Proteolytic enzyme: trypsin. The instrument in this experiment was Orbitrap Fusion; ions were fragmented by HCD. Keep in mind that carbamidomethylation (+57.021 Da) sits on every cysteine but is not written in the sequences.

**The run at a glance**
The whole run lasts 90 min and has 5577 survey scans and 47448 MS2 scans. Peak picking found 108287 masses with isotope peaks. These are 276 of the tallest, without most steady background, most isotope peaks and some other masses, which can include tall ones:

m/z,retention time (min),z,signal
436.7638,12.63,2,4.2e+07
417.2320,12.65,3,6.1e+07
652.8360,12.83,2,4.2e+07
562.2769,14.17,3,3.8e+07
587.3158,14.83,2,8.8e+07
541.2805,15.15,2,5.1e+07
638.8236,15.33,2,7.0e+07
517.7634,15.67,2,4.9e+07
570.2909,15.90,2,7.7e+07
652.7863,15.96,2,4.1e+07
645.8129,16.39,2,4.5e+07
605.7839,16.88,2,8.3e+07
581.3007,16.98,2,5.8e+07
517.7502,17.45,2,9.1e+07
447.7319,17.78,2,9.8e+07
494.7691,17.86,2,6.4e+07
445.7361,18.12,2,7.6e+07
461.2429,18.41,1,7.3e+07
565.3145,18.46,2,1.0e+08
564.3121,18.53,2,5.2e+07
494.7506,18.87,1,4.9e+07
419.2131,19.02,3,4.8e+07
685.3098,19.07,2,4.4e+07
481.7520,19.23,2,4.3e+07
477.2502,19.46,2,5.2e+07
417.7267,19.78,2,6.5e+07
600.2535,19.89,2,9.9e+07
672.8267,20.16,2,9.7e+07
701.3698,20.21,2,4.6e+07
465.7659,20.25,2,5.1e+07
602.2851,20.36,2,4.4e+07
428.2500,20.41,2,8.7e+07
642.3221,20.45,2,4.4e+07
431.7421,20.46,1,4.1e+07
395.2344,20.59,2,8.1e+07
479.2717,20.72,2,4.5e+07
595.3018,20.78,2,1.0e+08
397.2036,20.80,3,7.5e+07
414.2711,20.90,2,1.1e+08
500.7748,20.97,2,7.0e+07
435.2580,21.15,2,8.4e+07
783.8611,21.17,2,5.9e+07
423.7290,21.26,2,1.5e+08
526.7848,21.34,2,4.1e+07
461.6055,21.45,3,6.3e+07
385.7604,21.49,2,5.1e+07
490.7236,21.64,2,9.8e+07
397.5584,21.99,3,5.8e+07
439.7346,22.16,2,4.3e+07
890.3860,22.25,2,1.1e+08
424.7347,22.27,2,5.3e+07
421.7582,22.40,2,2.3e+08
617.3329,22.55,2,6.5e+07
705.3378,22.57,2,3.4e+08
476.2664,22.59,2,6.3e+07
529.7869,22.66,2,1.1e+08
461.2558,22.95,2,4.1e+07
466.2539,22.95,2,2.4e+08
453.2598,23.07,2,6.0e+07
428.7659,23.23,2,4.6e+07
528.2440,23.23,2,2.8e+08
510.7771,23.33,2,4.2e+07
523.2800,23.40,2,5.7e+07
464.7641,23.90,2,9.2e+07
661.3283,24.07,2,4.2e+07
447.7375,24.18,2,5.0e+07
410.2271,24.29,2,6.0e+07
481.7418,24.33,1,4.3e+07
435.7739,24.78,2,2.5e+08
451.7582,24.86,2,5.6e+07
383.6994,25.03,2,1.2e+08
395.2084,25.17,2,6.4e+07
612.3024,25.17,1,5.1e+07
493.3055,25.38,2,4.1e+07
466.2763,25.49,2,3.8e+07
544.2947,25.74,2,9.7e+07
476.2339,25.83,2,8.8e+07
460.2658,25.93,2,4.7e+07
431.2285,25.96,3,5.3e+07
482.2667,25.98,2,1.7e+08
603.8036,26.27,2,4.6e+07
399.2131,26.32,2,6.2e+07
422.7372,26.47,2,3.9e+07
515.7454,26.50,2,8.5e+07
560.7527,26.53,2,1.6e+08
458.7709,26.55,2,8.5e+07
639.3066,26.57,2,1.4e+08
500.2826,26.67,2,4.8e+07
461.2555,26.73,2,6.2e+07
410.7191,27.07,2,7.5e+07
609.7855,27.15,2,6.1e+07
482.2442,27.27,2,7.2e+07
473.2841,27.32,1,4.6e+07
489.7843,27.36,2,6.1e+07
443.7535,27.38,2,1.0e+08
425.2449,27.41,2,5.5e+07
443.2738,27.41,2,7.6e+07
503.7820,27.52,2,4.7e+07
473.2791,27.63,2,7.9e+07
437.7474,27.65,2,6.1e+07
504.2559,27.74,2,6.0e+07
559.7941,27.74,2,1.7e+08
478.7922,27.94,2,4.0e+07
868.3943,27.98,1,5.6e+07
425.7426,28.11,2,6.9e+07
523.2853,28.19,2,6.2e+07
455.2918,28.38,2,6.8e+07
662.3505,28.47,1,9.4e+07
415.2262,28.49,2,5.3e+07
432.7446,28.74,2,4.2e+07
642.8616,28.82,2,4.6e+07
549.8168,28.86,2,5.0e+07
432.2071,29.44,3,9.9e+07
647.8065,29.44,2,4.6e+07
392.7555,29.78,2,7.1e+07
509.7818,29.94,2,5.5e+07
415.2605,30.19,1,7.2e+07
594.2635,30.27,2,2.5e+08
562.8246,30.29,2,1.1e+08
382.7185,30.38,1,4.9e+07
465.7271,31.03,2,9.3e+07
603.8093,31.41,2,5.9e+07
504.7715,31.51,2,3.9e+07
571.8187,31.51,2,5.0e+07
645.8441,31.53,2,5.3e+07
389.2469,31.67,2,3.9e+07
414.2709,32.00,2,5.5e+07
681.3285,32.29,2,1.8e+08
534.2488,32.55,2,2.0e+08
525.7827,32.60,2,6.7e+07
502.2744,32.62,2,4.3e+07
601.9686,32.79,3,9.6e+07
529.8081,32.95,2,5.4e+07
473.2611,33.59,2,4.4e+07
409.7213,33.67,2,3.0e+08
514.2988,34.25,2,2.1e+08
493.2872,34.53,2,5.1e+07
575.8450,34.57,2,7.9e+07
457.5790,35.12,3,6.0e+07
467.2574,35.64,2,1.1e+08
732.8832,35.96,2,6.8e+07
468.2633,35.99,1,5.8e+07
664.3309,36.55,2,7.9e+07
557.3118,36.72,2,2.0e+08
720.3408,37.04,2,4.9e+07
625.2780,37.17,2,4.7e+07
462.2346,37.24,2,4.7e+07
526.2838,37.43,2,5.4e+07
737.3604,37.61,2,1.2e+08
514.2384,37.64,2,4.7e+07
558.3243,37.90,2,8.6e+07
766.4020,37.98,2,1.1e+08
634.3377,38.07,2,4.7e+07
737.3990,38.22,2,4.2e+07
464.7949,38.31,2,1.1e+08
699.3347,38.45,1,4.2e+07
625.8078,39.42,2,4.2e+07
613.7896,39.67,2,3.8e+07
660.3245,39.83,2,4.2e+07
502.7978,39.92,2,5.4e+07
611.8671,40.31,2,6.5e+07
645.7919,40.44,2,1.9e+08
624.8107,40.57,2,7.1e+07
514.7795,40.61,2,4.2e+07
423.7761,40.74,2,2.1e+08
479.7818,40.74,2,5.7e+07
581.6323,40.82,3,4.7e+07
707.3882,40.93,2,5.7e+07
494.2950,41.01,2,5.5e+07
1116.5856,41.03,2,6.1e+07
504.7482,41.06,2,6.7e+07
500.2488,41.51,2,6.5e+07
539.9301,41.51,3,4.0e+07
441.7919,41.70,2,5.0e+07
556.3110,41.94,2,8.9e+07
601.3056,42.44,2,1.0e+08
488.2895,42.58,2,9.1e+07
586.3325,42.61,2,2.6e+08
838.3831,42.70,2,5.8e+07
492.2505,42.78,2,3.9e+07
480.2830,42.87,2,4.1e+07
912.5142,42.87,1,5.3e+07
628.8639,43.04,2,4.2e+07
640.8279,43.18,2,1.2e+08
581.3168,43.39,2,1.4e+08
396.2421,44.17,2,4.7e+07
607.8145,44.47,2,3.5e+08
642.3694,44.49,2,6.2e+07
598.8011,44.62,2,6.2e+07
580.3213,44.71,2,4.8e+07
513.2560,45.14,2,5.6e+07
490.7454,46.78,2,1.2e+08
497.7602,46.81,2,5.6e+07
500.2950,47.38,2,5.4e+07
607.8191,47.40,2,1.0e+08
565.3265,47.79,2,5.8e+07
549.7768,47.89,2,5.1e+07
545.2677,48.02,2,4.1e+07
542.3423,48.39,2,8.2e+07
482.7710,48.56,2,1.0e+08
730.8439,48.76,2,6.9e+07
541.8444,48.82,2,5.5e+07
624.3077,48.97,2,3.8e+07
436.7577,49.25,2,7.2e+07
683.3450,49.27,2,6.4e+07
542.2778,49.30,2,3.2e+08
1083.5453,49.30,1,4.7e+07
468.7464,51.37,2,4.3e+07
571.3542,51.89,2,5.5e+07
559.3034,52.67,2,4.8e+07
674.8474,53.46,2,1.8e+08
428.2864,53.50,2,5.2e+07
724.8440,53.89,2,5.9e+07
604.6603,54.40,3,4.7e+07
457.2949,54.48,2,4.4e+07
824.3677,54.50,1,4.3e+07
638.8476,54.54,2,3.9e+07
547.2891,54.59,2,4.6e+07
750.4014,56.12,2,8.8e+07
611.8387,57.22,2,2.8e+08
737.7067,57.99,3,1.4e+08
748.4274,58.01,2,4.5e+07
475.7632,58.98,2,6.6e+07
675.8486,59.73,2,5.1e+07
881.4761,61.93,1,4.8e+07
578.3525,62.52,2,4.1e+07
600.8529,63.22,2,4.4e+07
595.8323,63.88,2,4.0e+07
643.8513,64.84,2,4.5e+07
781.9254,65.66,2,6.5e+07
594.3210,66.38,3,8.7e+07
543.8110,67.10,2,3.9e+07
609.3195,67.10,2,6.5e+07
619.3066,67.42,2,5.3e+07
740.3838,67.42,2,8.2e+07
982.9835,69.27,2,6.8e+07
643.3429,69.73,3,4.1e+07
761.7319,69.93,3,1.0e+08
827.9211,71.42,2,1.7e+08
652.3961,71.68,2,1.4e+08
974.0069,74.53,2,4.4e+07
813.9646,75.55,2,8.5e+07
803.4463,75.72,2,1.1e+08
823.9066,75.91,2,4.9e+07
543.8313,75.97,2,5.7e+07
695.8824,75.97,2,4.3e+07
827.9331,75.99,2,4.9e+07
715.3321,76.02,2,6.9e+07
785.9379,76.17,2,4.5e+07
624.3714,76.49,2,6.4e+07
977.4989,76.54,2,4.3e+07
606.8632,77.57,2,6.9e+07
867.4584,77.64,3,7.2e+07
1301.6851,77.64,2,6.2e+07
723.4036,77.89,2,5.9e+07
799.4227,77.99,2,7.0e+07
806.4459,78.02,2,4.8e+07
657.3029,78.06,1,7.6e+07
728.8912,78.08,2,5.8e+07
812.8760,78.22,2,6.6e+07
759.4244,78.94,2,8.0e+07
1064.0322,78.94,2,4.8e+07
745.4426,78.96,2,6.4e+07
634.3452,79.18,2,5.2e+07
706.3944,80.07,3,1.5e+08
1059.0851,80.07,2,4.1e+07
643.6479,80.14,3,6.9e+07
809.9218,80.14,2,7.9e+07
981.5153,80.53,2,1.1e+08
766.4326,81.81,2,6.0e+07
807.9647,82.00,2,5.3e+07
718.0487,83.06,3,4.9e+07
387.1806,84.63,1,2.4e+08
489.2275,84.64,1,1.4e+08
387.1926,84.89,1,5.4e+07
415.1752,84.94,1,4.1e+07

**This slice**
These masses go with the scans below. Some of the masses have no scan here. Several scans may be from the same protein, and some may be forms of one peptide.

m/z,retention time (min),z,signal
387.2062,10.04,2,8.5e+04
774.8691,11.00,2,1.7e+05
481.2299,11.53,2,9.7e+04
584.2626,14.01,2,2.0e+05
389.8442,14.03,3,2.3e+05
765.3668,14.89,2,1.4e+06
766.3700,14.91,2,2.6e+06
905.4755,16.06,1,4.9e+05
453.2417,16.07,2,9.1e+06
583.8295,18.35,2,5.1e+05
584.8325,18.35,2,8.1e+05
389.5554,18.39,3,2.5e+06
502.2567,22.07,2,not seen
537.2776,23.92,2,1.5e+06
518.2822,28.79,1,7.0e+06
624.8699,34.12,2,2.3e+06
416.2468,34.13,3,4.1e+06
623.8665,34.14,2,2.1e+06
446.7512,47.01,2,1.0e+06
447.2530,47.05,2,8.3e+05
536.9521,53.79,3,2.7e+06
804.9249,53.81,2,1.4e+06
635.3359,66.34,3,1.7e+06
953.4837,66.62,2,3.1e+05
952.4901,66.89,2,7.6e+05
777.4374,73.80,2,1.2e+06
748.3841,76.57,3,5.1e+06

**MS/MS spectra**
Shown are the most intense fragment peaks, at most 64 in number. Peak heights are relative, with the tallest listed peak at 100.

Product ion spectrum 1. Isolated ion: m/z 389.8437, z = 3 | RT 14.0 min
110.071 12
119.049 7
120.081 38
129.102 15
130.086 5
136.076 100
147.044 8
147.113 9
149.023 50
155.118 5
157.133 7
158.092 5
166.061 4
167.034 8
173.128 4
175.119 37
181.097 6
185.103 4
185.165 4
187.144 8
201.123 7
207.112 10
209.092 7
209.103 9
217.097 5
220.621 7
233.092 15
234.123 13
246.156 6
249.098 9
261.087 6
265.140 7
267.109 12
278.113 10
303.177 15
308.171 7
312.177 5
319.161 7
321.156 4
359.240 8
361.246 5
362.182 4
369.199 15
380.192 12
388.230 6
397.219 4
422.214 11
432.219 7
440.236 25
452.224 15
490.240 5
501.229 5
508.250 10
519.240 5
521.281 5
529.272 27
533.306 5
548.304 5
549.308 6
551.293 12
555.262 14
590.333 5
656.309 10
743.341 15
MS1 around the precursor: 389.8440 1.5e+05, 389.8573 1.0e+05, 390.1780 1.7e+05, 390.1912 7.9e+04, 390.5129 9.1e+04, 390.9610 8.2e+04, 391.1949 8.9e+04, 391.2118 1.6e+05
Interpretation: YNFSTDAGHR [firm, 99%]
Marked peaks:
  110.071 immonium H
  120.081 immonium F
  136.076 immonium Y
  158.092 y1-NH3
  175.119 y1
  185.103 y3²⁺
  220.621 y4²⁺
  261.087 b2-NH3
  278.113 b2
  312.177 y2
  369.199 y3
  440.236 y4
  555.262 y5
  656.309 y6
  743.341 y7

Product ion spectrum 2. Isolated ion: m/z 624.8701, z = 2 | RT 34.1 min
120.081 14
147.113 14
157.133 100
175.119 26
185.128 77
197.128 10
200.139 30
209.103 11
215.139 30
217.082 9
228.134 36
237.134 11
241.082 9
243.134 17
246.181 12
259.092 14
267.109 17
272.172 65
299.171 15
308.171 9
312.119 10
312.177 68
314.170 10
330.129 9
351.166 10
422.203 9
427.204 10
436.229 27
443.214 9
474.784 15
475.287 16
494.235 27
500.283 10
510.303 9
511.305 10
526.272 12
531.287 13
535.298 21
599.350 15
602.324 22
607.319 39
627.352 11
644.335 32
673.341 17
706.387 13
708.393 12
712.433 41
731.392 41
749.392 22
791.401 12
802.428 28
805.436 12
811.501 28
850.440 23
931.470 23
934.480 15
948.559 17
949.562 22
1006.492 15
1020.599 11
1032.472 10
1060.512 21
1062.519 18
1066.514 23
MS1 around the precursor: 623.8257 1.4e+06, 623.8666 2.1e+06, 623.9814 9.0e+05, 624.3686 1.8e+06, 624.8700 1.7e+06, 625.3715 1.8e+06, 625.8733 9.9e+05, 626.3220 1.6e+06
Interpretation: NLAHVLVVEPR via the M+2 peak [firm, 99%]
Marked peaks:
  175.119 y1
  200.139 a2
  228.134 b2
  272.172 y2
  299.171 b3
  308.171 internal-AHV
  436.229 b4
  474.784 y8²⁺
  475.287 y8²⁺ M+1
  500.283 y4
  510.303 y9²⁺
  535.298 b5
  599.350 y5
  712.433 y6
  811.501 y7
  948.559 y8
  949.562 y8 M+1

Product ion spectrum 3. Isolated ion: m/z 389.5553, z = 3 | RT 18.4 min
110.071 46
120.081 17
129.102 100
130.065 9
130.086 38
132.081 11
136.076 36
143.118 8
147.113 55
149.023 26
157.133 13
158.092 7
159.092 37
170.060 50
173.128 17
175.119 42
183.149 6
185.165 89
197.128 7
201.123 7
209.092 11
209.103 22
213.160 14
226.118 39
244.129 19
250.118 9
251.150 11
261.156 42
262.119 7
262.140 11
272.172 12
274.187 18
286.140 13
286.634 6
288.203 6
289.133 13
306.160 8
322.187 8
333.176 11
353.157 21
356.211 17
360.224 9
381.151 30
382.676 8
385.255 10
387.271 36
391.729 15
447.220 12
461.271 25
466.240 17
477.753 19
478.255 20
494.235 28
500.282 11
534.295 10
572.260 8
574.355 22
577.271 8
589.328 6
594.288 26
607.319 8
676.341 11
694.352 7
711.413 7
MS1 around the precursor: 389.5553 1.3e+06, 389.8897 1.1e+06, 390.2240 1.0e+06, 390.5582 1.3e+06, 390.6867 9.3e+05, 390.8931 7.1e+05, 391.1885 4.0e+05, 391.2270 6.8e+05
Interpretation: VLGDAHITVNK [firm, 99%]
Marked peaks:
  110.071 immonium H
  129.102 y1-H2O
  130.086 y1-NH3
  147.113 y1
  185.165 a2
  213.160 b2
  244.129 y2-NH3
  261.156 y2
  286.140 internal-LGD
  322.187 internal-AHI
  356.211 y6²⁺
  360.224 y3
  381.151 internal-GDAH
  391.729 y7²⁺
  461.271 y4
  477.753 y9²⁺
  478.255 y9²⁺ M+1
  534.295 y10²⁺
  574.355 y5
  711.413 y6

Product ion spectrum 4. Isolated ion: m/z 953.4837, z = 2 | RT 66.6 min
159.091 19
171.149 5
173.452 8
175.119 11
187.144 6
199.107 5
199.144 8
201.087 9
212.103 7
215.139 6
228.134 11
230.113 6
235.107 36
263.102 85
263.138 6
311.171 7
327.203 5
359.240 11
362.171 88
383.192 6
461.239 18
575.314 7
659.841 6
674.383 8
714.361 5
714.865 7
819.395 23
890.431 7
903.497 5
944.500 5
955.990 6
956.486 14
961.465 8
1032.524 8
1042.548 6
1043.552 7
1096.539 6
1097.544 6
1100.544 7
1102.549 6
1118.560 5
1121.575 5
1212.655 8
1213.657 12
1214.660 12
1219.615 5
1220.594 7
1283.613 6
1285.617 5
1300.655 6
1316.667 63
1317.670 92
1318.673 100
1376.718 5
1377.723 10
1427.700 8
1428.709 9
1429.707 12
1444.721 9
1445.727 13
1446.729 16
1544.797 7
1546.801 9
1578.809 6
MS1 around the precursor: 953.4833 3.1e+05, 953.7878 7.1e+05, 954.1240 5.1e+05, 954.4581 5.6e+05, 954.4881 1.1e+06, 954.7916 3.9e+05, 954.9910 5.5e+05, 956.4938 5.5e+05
Interpretation: QTVAEYGLTAEDLGLAPR via the M+2 peak [speculative, 25%]; or something else [fair, 75%]
Marked peaks:
  175.119 y1
  212.103 b2-H2O
  230.113 b2
  311.171 b3-H2O
  383.192 b4-NH3
  1042.548 y10
  1043.552 y10 M+1
  1212.655 y12
  1213.657 y12 M+1
  1214.660 y12 M+2

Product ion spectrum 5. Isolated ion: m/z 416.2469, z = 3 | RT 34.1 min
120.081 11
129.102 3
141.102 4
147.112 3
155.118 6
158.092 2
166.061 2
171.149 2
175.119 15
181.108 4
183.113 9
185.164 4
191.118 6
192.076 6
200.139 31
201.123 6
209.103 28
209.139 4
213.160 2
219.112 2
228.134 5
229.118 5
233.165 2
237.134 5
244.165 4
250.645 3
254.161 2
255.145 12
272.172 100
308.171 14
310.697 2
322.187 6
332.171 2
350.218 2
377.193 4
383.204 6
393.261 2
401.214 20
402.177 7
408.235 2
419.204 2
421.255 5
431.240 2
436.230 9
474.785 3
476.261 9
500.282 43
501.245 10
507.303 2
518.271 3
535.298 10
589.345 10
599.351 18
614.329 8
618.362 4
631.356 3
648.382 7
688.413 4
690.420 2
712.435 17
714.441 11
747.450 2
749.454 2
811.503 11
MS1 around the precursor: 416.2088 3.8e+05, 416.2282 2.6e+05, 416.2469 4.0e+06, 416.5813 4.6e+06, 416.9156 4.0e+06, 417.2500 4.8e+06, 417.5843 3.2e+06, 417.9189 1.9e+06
Interpretation: NLAHVLVVEPR [firm, 99%]
Marked peaks:
  158.092 y1-NH3
  175.119 y1
  181.108 internal-AH-CO
  185.164 internal-VL-CO
  200.139 a2
  201.123 internal-VE-CO
  209.103 internal-AH
  209.139 internal-HV-CO
  213.160 internal-VL
  228.134 b2
  229.118 internal-VE
  237.134 internal-HV
  250.645 y4²⁺
  254.161 y2-H2O
  255.145 y2-NH3
  272.172 y2
  308.171 internal-AHV
  322.187 internal-LAH
  350.218 internal-HVL
  383.204 y3-H2O
  401.214 y3
  408.235 a4
  419.204 b4-NH3
  421.255 internal-LAHV
  436.230 b4
  474.785 y8²⁺
  500.282 y4
  507.303 a5
  518.271 b5-NH3
  535.298 b5
  599.351 y5
  631.356 b6-NH3
  648.382 b6
  712.435 y6
  747.450 b7
  811.503 y7

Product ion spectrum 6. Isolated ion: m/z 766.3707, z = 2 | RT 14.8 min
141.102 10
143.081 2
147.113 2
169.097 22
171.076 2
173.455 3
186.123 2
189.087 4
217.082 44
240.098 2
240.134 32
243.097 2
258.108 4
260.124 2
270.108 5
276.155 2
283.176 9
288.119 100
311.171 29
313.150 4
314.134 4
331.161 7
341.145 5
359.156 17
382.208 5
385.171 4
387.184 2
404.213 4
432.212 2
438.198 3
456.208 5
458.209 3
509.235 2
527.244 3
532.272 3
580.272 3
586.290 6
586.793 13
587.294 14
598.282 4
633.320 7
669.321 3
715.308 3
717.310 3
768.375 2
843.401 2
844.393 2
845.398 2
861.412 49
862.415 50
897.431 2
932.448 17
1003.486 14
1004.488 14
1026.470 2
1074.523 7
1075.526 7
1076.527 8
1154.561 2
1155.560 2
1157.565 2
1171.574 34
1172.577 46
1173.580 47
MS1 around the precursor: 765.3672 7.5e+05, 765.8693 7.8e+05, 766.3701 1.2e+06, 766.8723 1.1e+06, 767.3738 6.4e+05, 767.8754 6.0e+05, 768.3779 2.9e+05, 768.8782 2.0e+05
Interpretation: TDAAPAAAPMTQQEK via the M+2 peak [firm, 99%]
Marked peaks:
  141.102 internal-AP-CO
  143.081 internal-AA
  147.113 y1
  169.097 internal-AP
  189.087 a2
  217.082 b2
  240.098 internal-QE-H2O
  240.134 internal-AAP
  258.108 internal-QE
  260.124 a3
  270.108 b3-H2O
  276.155 y2
  288.119 b3
  311.171 internal-AAPA
  331.161 a4
  341.145 b4-H2O
  359.156 b4
  387.184 y3-NH3
  404.213 y3
  438.198 b5-H2O
  456.208 b5
  458.209 internal-PMTQ
  509.235 b6-H2O
  527.244 b6
  532.272 y4
  580.272 b7-H2O
  586.290 y11²⁺
  586.793 y11²⁺ M+1
  587.294 y11²⁺ M+2
  598.282 b7
  633.320 y5
  669.321 b8
  715.308 internal-PMTQQE
  843.401 y7-H2O
  844.393 y7-NH3
  845.398 y7-NH3 M+1
  861.412 y7
  862.415 y7 M+1
  932.448 y8
  1003.486 y9
  1004.488 y9 M+1
  1074.523 y10
  1075.526 y10 M+1
  1076.527 y10 M+2
  1171.574 y11
  1172.577 y11 M+1
  1173.580 y11 M+2

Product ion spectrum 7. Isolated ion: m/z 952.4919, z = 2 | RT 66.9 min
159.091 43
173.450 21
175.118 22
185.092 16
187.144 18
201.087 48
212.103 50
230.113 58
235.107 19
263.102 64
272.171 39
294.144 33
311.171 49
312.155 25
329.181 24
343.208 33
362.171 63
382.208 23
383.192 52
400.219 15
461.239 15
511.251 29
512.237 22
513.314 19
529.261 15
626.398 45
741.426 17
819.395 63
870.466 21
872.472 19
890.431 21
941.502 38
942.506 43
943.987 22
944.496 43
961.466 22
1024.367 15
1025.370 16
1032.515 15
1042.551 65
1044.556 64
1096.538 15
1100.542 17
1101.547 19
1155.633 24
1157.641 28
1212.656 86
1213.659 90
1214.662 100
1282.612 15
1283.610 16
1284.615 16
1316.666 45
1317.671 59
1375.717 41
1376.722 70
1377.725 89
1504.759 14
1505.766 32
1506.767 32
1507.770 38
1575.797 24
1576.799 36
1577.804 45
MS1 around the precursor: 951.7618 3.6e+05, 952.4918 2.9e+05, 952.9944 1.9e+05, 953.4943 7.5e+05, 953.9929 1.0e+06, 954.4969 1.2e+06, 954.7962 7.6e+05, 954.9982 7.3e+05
Interpretation: QTVAEYGLTAEDLGLAPR [firm, 99%]
Marked peaks:
  175.118 y1
  212.103 b2-H2O
  230.113 b2
  272.171 y2
  311.171 b3-H2O
  312.155 b3-NH3
  329.181 b3
  343.208 y3
  382.208 b4-H2O
  383.192 b4-NH3
  400.219 b4
  511.251 b5-H2O
  512.237 b5-NH3
  513.314 y5
  529.261 b5
  626.398 y6
  741.426 y7
  870.466 y8
  941.502 y9
  942.506 y9 M+1
  1042.551 y10
  1155.633 y11
  1212.656 y12
  1213.659 y12 M+1
  1214.662 y12 M+2
  1375.717 y13
  1504.759 y14
  1575.797 y15
  1576.799 y15 M+1
  1577.804 y15 M+2

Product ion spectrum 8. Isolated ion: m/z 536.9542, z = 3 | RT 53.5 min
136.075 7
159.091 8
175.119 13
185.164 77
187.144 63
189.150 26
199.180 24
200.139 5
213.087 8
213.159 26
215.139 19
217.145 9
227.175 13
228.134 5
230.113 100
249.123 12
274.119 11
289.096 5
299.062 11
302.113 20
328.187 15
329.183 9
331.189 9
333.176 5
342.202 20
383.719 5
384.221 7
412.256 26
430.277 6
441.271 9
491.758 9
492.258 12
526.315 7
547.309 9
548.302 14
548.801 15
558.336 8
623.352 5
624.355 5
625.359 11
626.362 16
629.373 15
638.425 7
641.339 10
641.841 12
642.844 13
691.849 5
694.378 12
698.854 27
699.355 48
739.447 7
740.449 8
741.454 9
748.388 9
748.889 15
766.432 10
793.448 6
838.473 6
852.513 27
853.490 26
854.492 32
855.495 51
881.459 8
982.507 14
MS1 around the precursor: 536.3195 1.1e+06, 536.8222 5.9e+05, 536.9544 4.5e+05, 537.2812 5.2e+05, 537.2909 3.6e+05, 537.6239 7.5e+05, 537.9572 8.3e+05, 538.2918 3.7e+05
Interpretation: IVDWLTDHAQGVVR [firm, 99%]
Marked peaks:
  159.091 immonium W
  175.119 y1
  185.164 a2
  213.159 b2
  328.187 b3
  383.719 y7²⁺
  384.221 internal-QGVV
  430.277 y4
  491.758 y9²⁺
  548.302 y10²⁺
  548.801 y10²⁺ M+1
  558.336 y5
  629.373 y6
  641.339 y11²⁺
  641.841 y11²⁺ M+1
  698.854 y12²⁺
  748.388 y13²⁺
  748.889 y13²⁺ M+1
  766.432 y7
  881.459 y8
  982.507 y9

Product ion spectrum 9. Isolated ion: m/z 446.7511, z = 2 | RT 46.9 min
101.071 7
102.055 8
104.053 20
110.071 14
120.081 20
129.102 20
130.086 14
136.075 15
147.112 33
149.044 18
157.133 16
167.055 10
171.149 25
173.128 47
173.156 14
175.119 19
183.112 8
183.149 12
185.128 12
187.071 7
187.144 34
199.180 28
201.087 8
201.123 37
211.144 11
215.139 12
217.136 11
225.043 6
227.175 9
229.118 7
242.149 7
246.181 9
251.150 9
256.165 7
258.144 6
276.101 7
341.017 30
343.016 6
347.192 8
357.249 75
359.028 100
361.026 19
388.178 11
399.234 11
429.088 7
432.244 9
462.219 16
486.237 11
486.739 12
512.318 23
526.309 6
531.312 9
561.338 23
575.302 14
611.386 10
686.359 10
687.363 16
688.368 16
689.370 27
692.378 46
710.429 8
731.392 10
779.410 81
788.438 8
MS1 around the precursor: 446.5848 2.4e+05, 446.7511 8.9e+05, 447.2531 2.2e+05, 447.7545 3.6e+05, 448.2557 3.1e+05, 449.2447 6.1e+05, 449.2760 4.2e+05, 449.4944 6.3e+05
Interpretation: ISMGFPIK [firm, 99%]
Marked peaks:
  104.053 immonium M
  120.081 immonium F
  129.102 y1-H2O
  130.086 y1-NH3
  147.112 y1
  173.128 a2
  183.112 b2-H2O
  201.123 b2
  276.101 internal-SMG
  357.249 y3
  561.338 y5
  692.378 y6
  779.410 y7

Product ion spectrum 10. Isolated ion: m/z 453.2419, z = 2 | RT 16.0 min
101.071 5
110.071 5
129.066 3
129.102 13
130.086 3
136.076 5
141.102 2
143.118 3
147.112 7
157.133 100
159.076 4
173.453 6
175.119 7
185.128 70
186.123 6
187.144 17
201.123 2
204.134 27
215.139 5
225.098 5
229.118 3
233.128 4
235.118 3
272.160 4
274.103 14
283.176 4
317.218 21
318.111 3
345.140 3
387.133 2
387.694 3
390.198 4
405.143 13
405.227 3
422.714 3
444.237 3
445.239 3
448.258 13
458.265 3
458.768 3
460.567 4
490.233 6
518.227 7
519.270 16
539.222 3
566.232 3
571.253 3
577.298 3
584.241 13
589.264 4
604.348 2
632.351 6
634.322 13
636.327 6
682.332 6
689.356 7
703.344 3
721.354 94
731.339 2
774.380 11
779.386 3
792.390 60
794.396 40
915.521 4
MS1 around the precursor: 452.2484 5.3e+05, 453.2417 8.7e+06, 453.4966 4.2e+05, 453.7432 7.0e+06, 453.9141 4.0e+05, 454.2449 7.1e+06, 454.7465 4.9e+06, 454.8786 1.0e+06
Interpretation: IAAGEM[Oxidation]LGK [firm, 98%]
Marked peaks:
  101.071 internal-AG-CO
  129.066 internal-AG
  129.102 y1-H2O
  130.086 y1-NH3
  147.112 y1
  157.133 a2
  185.128 b2
  186.123 y2-H2O
  204.134 y2
  317.218 y3
  387.694 y8-H2O²⁺
  405.143 internal-AGEM[Oxidation]
  444.237 precursor-H2O²⁺
  571.253 b6-H2O
  589.264 b6
  703.344 y7-H2O
  721.354 y7
  774.380 y8-H2O
  792.390 y8

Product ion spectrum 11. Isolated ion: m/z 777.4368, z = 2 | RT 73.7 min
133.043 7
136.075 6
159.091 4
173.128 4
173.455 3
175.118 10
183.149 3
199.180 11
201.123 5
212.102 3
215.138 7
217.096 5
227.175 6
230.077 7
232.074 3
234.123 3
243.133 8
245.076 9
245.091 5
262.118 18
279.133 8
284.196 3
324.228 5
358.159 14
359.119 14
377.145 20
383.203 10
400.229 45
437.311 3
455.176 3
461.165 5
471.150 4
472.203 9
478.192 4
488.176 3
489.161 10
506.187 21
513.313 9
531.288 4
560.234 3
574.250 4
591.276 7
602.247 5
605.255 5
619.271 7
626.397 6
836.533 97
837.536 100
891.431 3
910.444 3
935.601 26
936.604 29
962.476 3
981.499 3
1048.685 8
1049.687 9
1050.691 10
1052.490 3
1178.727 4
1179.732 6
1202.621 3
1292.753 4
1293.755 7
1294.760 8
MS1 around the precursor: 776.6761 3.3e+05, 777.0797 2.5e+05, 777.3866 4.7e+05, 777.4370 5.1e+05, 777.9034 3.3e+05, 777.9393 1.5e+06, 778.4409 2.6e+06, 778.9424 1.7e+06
Interpretation: FNDEIVPILIPQR [firm, 99%]
Marked peaks:
  175.118 y1
  199.180 internal-IL-CO
  215.138 internal-EI-CO
  227.175 internal-IL
  230.077 internal-ND
  234.123 a2
  243.133 internal-EI
  245.076 internal-DE
  245.091 b2-NH3
  262.118 b2
  324.228 internal-PIL
  358.159 internal-DEI
  359.119 internal-NDE
  377.145 b3
  383.203 y3-NH3
  400.229 y3
  437.311 internal-PILI
  472.203 internal-NDEI
  478.192 a4
  488.176 b4-H2O
  489.161 b4-NH3
  506.187 b4
  513.313 y4
  591.276 a5
  602.247 b5-NH3
  619.271 b5
  626.397 y5
  836.533 y7
  837.536 y7 M+1
  935.601 y8
  936.604 y8 M+1
  1048.685 y9
  1049.687 y9 M+1
  1050.691 y9 M+2
  1292.753 y11

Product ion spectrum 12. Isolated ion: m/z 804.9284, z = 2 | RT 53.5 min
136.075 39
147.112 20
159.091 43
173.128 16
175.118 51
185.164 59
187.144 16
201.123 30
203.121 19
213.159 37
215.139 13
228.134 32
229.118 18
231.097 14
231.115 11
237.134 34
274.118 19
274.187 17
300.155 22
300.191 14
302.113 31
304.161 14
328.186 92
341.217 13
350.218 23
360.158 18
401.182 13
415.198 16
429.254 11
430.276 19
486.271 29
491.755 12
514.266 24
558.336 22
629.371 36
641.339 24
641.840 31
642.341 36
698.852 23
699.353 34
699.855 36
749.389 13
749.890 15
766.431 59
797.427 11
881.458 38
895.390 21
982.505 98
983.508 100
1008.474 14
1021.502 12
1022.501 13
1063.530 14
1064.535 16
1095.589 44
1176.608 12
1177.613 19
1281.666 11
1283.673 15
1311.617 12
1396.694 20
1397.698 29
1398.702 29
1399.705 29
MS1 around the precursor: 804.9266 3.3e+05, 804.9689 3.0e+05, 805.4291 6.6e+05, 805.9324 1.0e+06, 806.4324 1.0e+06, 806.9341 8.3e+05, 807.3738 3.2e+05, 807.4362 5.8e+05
Same neutral mass as scan 8, at another charge and at about the same time. Shared peaks include scan 8's y5, y6, y7, y8, y9, y9²⁺, y11²⁺ and y12²⁺.
Interpretation: IVDWLTDHAQGVVR [firm, 99%]
Marked peaks:
  159.091 immonium W
  175.118 y1
  185.164 a2
  187.144 internal-LT-CO
  213.159 b2
  215.139 internal-LT
  274.118 internal-DW-CO
  274.187 y2
  300.191 a3
  302.113 internal-DW
  328.186 b3
  401.182 internal-VDW
  415.198 internal-DWL
  430.276 y4
  486.271 a4
  491.755 y9²⁺
  514.266 b4
  558.336 y5
  629.371 y6
  641.339 y11²⁺
  641.840 y11²⁺ M+1
  642.341 y11²⁺ M+2
  698.852 y12²⁺
  699.353 y12²⁺ M+1
  699.855 y12²⁺ M+2
  766.431 y7
  881.458 y8
  982.505 y9
  983.508 y9 M+1
  1095.589 y10
  1281.666 y11
  1396.694 y12
  1397.698 y12 M+1
  1398.702 y12 M+2
  1399.705 y12 M+3

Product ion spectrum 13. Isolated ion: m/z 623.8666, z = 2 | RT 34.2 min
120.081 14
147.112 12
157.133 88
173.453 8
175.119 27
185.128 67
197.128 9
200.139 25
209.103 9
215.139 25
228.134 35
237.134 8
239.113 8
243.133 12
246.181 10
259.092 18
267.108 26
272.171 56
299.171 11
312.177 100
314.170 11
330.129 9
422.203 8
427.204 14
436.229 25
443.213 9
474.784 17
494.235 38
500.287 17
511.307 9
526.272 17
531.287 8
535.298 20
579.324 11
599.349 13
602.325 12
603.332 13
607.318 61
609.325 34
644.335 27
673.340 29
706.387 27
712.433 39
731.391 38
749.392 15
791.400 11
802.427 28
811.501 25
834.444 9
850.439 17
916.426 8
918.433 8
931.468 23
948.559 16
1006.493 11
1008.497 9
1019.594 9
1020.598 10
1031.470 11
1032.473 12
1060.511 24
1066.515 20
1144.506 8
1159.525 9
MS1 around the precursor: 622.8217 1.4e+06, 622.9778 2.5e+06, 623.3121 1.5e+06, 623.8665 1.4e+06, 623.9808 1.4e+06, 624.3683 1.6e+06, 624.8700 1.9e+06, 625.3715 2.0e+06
The same neutral mass as scan 5, in a different charge state and at about the same time. Recurring here: that scan's b4, b5, y1, y2, y5, y6, y7 and y8²⁺.
Interpretation: NLAHVLVVEPR [firm, 99%]
Marked peaks:
  175.119 y1
  200.139 a2
  228.134 b2
  272.171 y2
  299.171 b3
  436.229 b4
  474.784 y8²⁺
  535.298 b5
  599.349 y5
  712.433 y6
  811.501 y7
  948.559 y8
  1019.594 y9
  1020.598 y9 M+1
Likely co-fragmented peptide: ALEEAGAEVEVK (2+), giving y1 147.112, b2 185.128, y2 246.181, b3 314.170, b4 443.213, y5 603.332, y7 731.391, y8 802.427, y9 931.468, y10 1060.511

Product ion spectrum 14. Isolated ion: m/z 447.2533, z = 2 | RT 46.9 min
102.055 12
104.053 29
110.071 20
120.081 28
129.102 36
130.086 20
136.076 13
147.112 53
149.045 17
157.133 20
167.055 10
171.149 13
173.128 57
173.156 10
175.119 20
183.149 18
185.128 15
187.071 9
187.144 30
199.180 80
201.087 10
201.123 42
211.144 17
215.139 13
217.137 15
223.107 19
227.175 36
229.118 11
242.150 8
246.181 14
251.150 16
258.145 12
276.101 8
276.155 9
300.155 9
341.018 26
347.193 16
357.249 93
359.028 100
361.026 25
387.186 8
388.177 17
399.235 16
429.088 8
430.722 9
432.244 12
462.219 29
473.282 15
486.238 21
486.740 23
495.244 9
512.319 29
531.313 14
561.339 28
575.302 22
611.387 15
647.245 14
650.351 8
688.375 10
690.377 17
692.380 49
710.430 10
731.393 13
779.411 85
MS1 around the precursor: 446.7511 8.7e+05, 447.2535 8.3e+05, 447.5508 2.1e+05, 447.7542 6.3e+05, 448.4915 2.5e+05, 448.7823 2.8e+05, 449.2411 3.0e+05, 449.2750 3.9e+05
Interpretation: ISMGFPIK via the M+1 peak [firm, 99%]
Marked peaks:
  104.053 immonium M
  120.081 immonium F
  129.102 y1-H2O
  130.086 y1-NH3
  147.112 y1
  173.128 a2
  201.123 b2
  276.101 internal-SMG
  357.249 y3
  561.339 y5
  692.380 y6
  779.411 y7

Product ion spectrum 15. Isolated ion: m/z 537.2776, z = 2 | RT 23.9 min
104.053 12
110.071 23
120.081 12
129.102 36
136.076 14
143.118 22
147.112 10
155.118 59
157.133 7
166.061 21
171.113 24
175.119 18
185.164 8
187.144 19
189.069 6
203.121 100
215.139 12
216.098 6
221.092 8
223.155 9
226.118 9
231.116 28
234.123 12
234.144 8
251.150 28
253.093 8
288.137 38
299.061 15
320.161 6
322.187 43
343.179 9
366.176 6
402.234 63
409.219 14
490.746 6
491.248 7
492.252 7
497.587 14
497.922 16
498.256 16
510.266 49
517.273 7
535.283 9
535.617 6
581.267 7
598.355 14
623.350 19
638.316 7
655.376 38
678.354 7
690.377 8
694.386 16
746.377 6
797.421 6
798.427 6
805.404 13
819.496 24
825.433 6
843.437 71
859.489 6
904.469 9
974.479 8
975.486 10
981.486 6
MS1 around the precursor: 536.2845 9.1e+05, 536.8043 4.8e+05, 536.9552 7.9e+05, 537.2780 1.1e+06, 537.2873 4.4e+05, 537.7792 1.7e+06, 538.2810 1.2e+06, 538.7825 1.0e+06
Interpretation: VMGMGPVPASK [firm, 99%]
Marked peaks:
  104.053 immonium M
  129.102 y1-H2O
  147.112 y1
  203.121 a2
  231.116 b2
  234.144 y2
  288.137 b3
  402.234 y4
  598.355 y6
  655.376 y7
  825.433 y9-H2O
  843.437 y9
  974.479 y10

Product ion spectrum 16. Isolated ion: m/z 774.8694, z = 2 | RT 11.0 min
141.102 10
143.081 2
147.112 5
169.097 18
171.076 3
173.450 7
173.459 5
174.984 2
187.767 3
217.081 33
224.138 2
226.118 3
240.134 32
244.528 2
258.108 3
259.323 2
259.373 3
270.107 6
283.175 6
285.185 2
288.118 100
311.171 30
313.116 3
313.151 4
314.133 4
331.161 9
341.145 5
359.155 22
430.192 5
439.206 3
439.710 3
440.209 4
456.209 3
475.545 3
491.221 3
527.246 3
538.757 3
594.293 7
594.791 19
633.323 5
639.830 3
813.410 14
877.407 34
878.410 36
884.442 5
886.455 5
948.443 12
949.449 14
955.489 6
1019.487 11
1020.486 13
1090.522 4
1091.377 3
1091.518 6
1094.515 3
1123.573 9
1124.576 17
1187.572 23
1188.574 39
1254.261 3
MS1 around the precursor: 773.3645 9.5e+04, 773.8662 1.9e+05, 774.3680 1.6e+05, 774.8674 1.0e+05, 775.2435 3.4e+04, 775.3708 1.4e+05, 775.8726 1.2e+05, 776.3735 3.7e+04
Interpretation: TDAAPAAAPM[Oxidation]TQQEK via the M+3 peak [firm, 99%]
Marked peaks:
  141.102 internal-AP-CO
  143.081 internal-AA
  147.112 y1
  169.097 internal-AP
  217.081 b2
  240.134 internal-AAP
  258.108 internal-QE
  270.107 b3-H2O
  288.118 b3
  311.171 internal-AAPA
  331.161 a4
  341.145 b4-H2O
  359.155 b4
  439.206 y7²⁺
  439.710 y7²⁺ M+1
  440.209 y7²⁺ M+2
  456.209 b5
  527.246 b6
  594.293 y11²⁺
  594.791 y11²⁺ M+1
  633.323 y5
  813.410 y7-CH4SO
  877.407 y7
  878.410 y7 M+1
  884.442 y8-CH4SO
  948.443 y8
  949.449 y8 M+1
  955.489 y9-CH4SO
  1019.487 y9
  1020.486 y9 M+1
  1090.522 y10
  1091.518 y10 M+1
  1123.573 y11-CH4SO
  1124.576 y11-CH4SO M+1
  1187.572 y11
  1188.574 y11 M+1

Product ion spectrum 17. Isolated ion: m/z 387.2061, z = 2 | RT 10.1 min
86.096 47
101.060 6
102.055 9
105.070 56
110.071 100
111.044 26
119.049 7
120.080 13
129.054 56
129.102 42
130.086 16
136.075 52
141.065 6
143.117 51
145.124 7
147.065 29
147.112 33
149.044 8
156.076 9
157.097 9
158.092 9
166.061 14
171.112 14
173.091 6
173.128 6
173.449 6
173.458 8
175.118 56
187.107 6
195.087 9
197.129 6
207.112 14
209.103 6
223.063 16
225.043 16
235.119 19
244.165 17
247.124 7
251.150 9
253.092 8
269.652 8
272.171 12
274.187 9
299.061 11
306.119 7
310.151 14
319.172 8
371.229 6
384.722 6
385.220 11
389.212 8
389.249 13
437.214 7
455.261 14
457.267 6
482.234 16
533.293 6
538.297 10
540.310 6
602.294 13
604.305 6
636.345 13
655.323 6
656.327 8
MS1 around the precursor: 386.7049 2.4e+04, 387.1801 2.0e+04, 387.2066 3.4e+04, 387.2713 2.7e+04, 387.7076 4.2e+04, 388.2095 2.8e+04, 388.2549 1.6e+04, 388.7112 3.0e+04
Interpretation: GLM[Oxidation]PNPK via the M+1 peak [speculative, 30%]; or something else [fair, 70%]
Source protein: Large ribosomal subunit protein uL1 (rplA, P0A7L2), if the peptide is right
Marked peaks:
  86.096 immonium L/I
  129.102 y1-H2O
  130.086 y1-NH3
  143.117 a2
  147.112 y1
  171.112 b2
  244.165 y2
  455.261 y4
  538.297 y5-CH4SO
  602.294 y5

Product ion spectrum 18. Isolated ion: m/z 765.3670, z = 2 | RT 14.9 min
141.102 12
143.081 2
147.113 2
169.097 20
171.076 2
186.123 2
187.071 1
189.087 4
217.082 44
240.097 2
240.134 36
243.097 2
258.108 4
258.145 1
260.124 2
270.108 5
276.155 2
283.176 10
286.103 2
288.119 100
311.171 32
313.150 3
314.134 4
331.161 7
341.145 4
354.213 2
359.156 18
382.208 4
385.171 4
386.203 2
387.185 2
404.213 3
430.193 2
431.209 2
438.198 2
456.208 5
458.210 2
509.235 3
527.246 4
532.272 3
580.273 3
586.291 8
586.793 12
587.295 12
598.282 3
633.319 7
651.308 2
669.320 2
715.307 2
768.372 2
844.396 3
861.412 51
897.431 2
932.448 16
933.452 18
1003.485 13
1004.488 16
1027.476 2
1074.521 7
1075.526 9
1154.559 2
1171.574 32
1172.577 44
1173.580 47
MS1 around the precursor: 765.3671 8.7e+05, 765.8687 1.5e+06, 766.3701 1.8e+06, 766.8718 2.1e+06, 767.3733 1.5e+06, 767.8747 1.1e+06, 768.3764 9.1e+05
Interpretation: TDAAPAAAPMTQQEK [firm, 99%]
Marked peaks:
  141.102 internal-AP-CO
  143.081 internal-AA
  147.113 y1
  169.097 internal-AP
  187.071 internal-DA
  189.087 a2
  217.082 b2
  240.097 internal-QE-H2O
  240.134 internal-AAP
  258.108 internal-QE
  258.145 y2-H2O
  260.124 a3
  270.108 b3-H2O
  276.155 y2
  288.119 b3
  311.171 internal-AAPA
  331.161 a4
  341.145 b4-H2O
  359.156 b4
  386.203 y3-H2O
  387.185 y3-NH3
  404.213 y3
  431.209 y7²⁺
  438.198 b5-H2O
  456.208 b5
  458.210 internal-PMTQ
  509.235 b6-H2O
  527.246 b6
  532.272 y4
  580.273 b7-H2O
  586.291 y11²⁺
  598.282 b7
  633.319 y5
  651.308 b8-H2O
  669.320 b8
  715.307 internal-PMTQQE
  861.412 y7
  932.448 y8
  933.452 y8 M+1
  1003.485 y9
  1004.488 y9 M+1
  1074.521 y10
  1075.526 y10 M+1
  1154.559 y11-NH3
  1171.574 y11
  1172.577 y11 M+1
  1173.580 y11 M+2

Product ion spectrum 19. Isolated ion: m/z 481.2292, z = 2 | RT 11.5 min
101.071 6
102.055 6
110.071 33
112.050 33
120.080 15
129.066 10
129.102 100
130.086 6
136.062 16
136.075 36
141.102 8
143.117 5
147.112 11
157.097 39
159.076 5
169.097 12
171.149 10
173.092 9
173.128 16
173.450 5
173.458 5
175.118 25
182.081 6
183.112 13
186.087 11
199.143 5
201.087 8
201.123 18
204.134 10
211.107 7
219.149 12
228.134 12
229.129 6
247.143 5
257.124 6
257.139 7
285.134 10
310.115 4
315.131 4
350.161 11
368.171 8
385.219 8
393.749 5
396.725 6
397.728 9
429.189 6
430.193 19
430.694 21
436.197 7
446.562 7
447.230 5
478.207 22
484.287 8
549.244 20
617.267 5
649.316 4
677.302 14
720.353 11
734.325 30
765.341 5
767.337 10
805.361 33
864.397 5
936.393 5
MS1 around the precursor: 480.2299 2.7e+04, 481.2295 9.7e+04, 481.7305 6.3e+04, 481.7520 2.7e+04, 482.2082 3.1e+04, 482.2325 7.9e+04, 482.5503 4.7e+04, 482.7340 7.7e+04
Interpretation: GVAGGAAGMDR [firm, 99%]
Marked peaks:
  129.102 a2
  157.097 b2
  175.118 y1
  186.087 internal-AGG
  228.134 b3
  257.124 internal-AGGA
  478.207 y4
  549.244 y5
  677.302 y7
  734.325 y8
  805.361 y9

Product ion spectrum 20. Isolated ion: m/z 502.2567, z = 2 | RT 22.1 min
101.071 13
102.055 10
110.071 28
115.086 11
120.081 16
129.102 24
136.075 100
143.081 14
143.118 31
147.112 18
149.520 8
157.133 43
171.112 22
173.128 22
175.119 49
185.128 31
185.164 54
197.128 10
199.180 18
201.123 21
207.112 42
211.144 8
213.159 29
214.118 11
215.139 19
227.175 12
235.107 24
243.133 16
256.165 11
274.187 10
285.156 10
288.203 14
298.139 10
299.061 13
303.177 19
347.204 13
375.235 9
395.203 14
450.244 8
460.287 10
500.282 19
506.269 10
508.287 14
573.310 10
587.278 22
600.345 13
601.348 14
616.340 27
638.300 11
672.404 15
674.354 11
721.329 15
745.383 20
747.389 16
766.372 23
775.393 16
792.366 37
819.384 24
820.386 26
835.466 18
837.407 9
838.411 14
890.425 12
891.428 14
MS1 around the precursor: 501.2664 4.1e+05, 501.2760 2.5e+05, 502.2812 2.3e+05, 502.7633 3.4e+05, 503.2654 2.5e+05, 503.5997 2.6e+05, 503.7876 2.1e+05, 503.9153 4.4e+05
Interpretation: LADDVDISR [good, 90%]
Marked peaks:
  157.133 a2
  175.119 y1
  185.128 b2
  375.235 y3
  819.384 y7
  890.425 y8
  891.428 y8 M+1
Likely co-fragmented peptide: YAEELGYR (2+), giving b2 235.107, y3 395.203, y4 508.287, y6 766.372, y7 837.407

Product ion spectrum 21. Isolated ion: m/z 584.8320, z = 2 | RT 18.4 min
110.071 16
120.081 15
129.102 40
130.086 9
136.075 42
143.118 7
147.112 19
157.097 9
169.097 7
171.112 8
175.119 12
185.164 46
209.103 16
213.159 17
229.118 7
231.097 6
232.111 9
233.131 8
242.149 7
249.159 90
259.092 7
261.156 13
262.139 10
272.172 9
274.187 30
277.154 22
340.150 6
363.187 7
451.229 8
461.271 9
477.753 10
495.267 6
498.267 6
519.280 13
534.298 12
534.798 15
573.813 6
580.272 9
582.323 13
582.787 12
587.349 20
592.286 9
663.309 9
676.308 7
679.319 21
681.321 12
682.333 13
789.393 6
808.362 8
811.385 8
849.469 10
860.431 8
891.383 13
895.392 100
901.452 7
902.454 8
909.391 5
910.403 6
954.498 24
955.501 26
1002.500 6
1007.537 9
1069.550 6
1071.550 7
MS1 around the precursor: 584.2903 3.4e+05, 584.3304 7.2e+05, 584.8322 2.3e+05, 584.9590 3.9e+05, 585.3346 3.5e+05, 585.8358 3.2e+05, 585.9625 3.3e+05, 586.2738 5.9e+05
Interpretation: VLGDAHITVNK via the M+2 peak [fair, 75%]; or something else [speculative, 25%]
Marked peaks:
  110.071 immonium H
  129.102 y1-H2O
  130.086 y1-NH3
  147.112 y1
  185.164 a2
  213.159 b2
  261.156 y2
  461.271 y4
  477.753 y9²⁺
  534.298 y10²⁺
  534.798 y10²⁺ M+1
  954.498 y9
  955.501 y9 M+1

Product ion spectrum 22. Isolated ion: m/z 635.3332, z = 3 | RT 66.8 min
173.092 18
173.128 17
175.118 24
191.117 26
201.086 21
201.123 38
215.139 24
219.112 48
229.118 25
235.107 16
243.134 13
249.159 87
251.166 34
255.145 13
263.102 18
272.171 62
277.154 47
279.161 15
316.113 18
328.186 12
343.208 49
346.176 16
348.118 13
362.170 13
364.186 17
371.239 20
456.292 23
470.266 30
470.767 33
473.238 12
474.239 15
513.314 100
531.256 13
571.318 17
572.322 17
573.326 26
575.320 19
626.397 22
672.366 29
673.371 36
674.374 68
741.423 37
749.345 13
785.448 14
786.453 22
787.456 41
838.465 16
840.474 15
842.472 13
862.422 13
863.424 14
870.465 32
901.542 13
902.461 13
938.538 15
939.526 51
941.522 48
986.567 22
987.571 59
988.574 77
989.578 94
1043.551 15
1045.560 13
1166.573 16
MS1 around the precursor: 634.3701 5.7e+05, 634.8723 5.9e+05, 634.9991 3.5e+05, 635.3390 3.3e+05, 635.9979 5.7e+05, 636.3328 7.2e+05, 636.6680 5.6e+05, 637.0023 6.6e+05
The same neutral mass as scan 7, in a different charge state and at about the same time. Recurring here: scan 7's y1, y2, y3, y5, y6, y7 and y8.
Interpretation: QTVAEYGLTAEDLGLAPR [good, 90%]
Marked peaks:
  175.118 y1
  255.145 y2-NH3
  272.171 y2
  316.113 internal-AED
  343.208 y3
  456.292 y4
  513.314 y5
  626.397 y6
  741.423 y7
  749.345 b7
  862.422 b8
  870.465 y8

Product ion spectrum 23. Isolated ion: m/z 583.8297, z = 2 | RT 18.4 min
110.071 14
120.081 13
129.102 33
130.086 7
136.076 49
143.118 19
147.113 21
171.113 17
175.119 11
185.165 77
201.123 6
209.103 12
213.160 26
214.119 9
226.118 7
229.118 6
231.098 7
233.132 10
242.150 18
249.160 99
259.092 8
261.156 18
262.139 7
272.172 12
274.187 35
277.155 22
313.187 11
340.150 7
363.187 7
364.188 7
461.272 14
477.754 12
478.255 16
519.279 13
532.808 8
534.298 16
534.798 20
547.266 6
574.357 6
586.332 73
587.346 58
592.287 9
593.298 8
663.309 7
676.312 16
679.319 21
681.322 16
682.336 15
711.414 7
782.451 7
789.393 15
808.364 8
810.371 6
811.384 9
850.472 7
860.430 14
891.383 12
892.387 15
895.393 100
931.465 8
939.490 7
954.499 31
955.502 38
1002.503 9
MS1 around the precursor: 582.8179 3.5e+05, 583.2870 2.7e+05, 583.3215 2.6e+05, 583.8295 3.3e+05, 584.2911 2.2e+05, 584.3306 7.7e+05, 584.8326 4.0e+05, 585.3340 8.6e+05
The same neutral mass as scan 3, in a different charge state and at about the same time. Recurring here: that scan's b2, y1, y2, y4, y5, y6, y9²⁺ and y10²⁺.
Interpretation: VLGDAHITVNK [firm, 99%]
Marked peaks:
  110.071 immonium H
  129.102 y1-H2O
  130.086 y1-NH3
  147.113 y1
  185.165 a2
  213.160 b2
  261.156 y2
  461.272 y4
  477.754 y9²⁺
  534.298 y10²⁺
  534.798 y10²⁺ M+1
  574.357 y5
  593.298 b6
  711.414 y6
  782.451 y7
  954.499 y9

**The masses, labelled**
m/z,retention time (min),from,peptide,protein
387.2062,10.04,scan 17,GLM[Oxidation]PNPK via the M+1 peak (only a guess),"rplA, if the peptide is right"
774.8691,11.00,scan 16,TDAAPAAAPM[Oxidation]TQQEK via the M+3 peak,-
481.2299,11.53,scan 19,GVAGGAAGMDR,-
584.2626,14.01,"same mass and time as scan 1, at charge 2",YNFSTDAGHR,-
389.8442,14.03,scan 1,YNFSTDAGHR,-
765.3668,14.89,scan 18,TDAAPAAAPMTQQEK,-
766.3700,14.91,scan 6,TDAAPAAAPMTQQEK via the M+2 peak,-
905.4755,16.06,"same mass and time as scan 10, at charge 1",IAAGEM[Oxidation]LGK,-
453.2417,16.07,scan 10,IAAGEM[Oxidation]LGK,-
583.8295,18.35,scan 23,VLGDAHITVNK,-
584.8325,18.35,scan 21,VLGDAHITVNK via the M+2 peak (uncertain),-
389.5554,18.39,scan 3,VLGDAHITVNK,-
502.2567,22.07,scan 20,LADDVDISR,-
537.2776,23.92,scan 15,VMGMGPVPASK,-
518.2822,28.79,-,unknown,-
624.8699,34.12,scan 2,NLAHVLVVEPR via the M+2 peak,-
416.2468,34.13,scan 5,NLAHVLVVEPR,-
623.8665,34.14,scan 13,NLAHVLVVEPR,-
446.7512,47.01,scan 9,ISMGFPIK,-
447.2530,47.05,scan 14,ISMGFPIK via the M+1 peak,-
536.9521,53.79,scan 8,IVDWLTDHAQGVVR,-
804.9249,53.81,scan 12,IVDWLTDHAQGVVR,-
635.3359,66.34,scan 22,QTVAEYGLTAEDLGLAPR,-
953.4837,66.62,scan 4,QTVAEYGLTAEDLGLAPR via the M+2 peak (only a guess),-
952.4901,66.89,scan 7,QTVAEYGLTAEDLGLAPR,-
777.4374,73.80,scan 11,FNDEIVPILIPQR,-
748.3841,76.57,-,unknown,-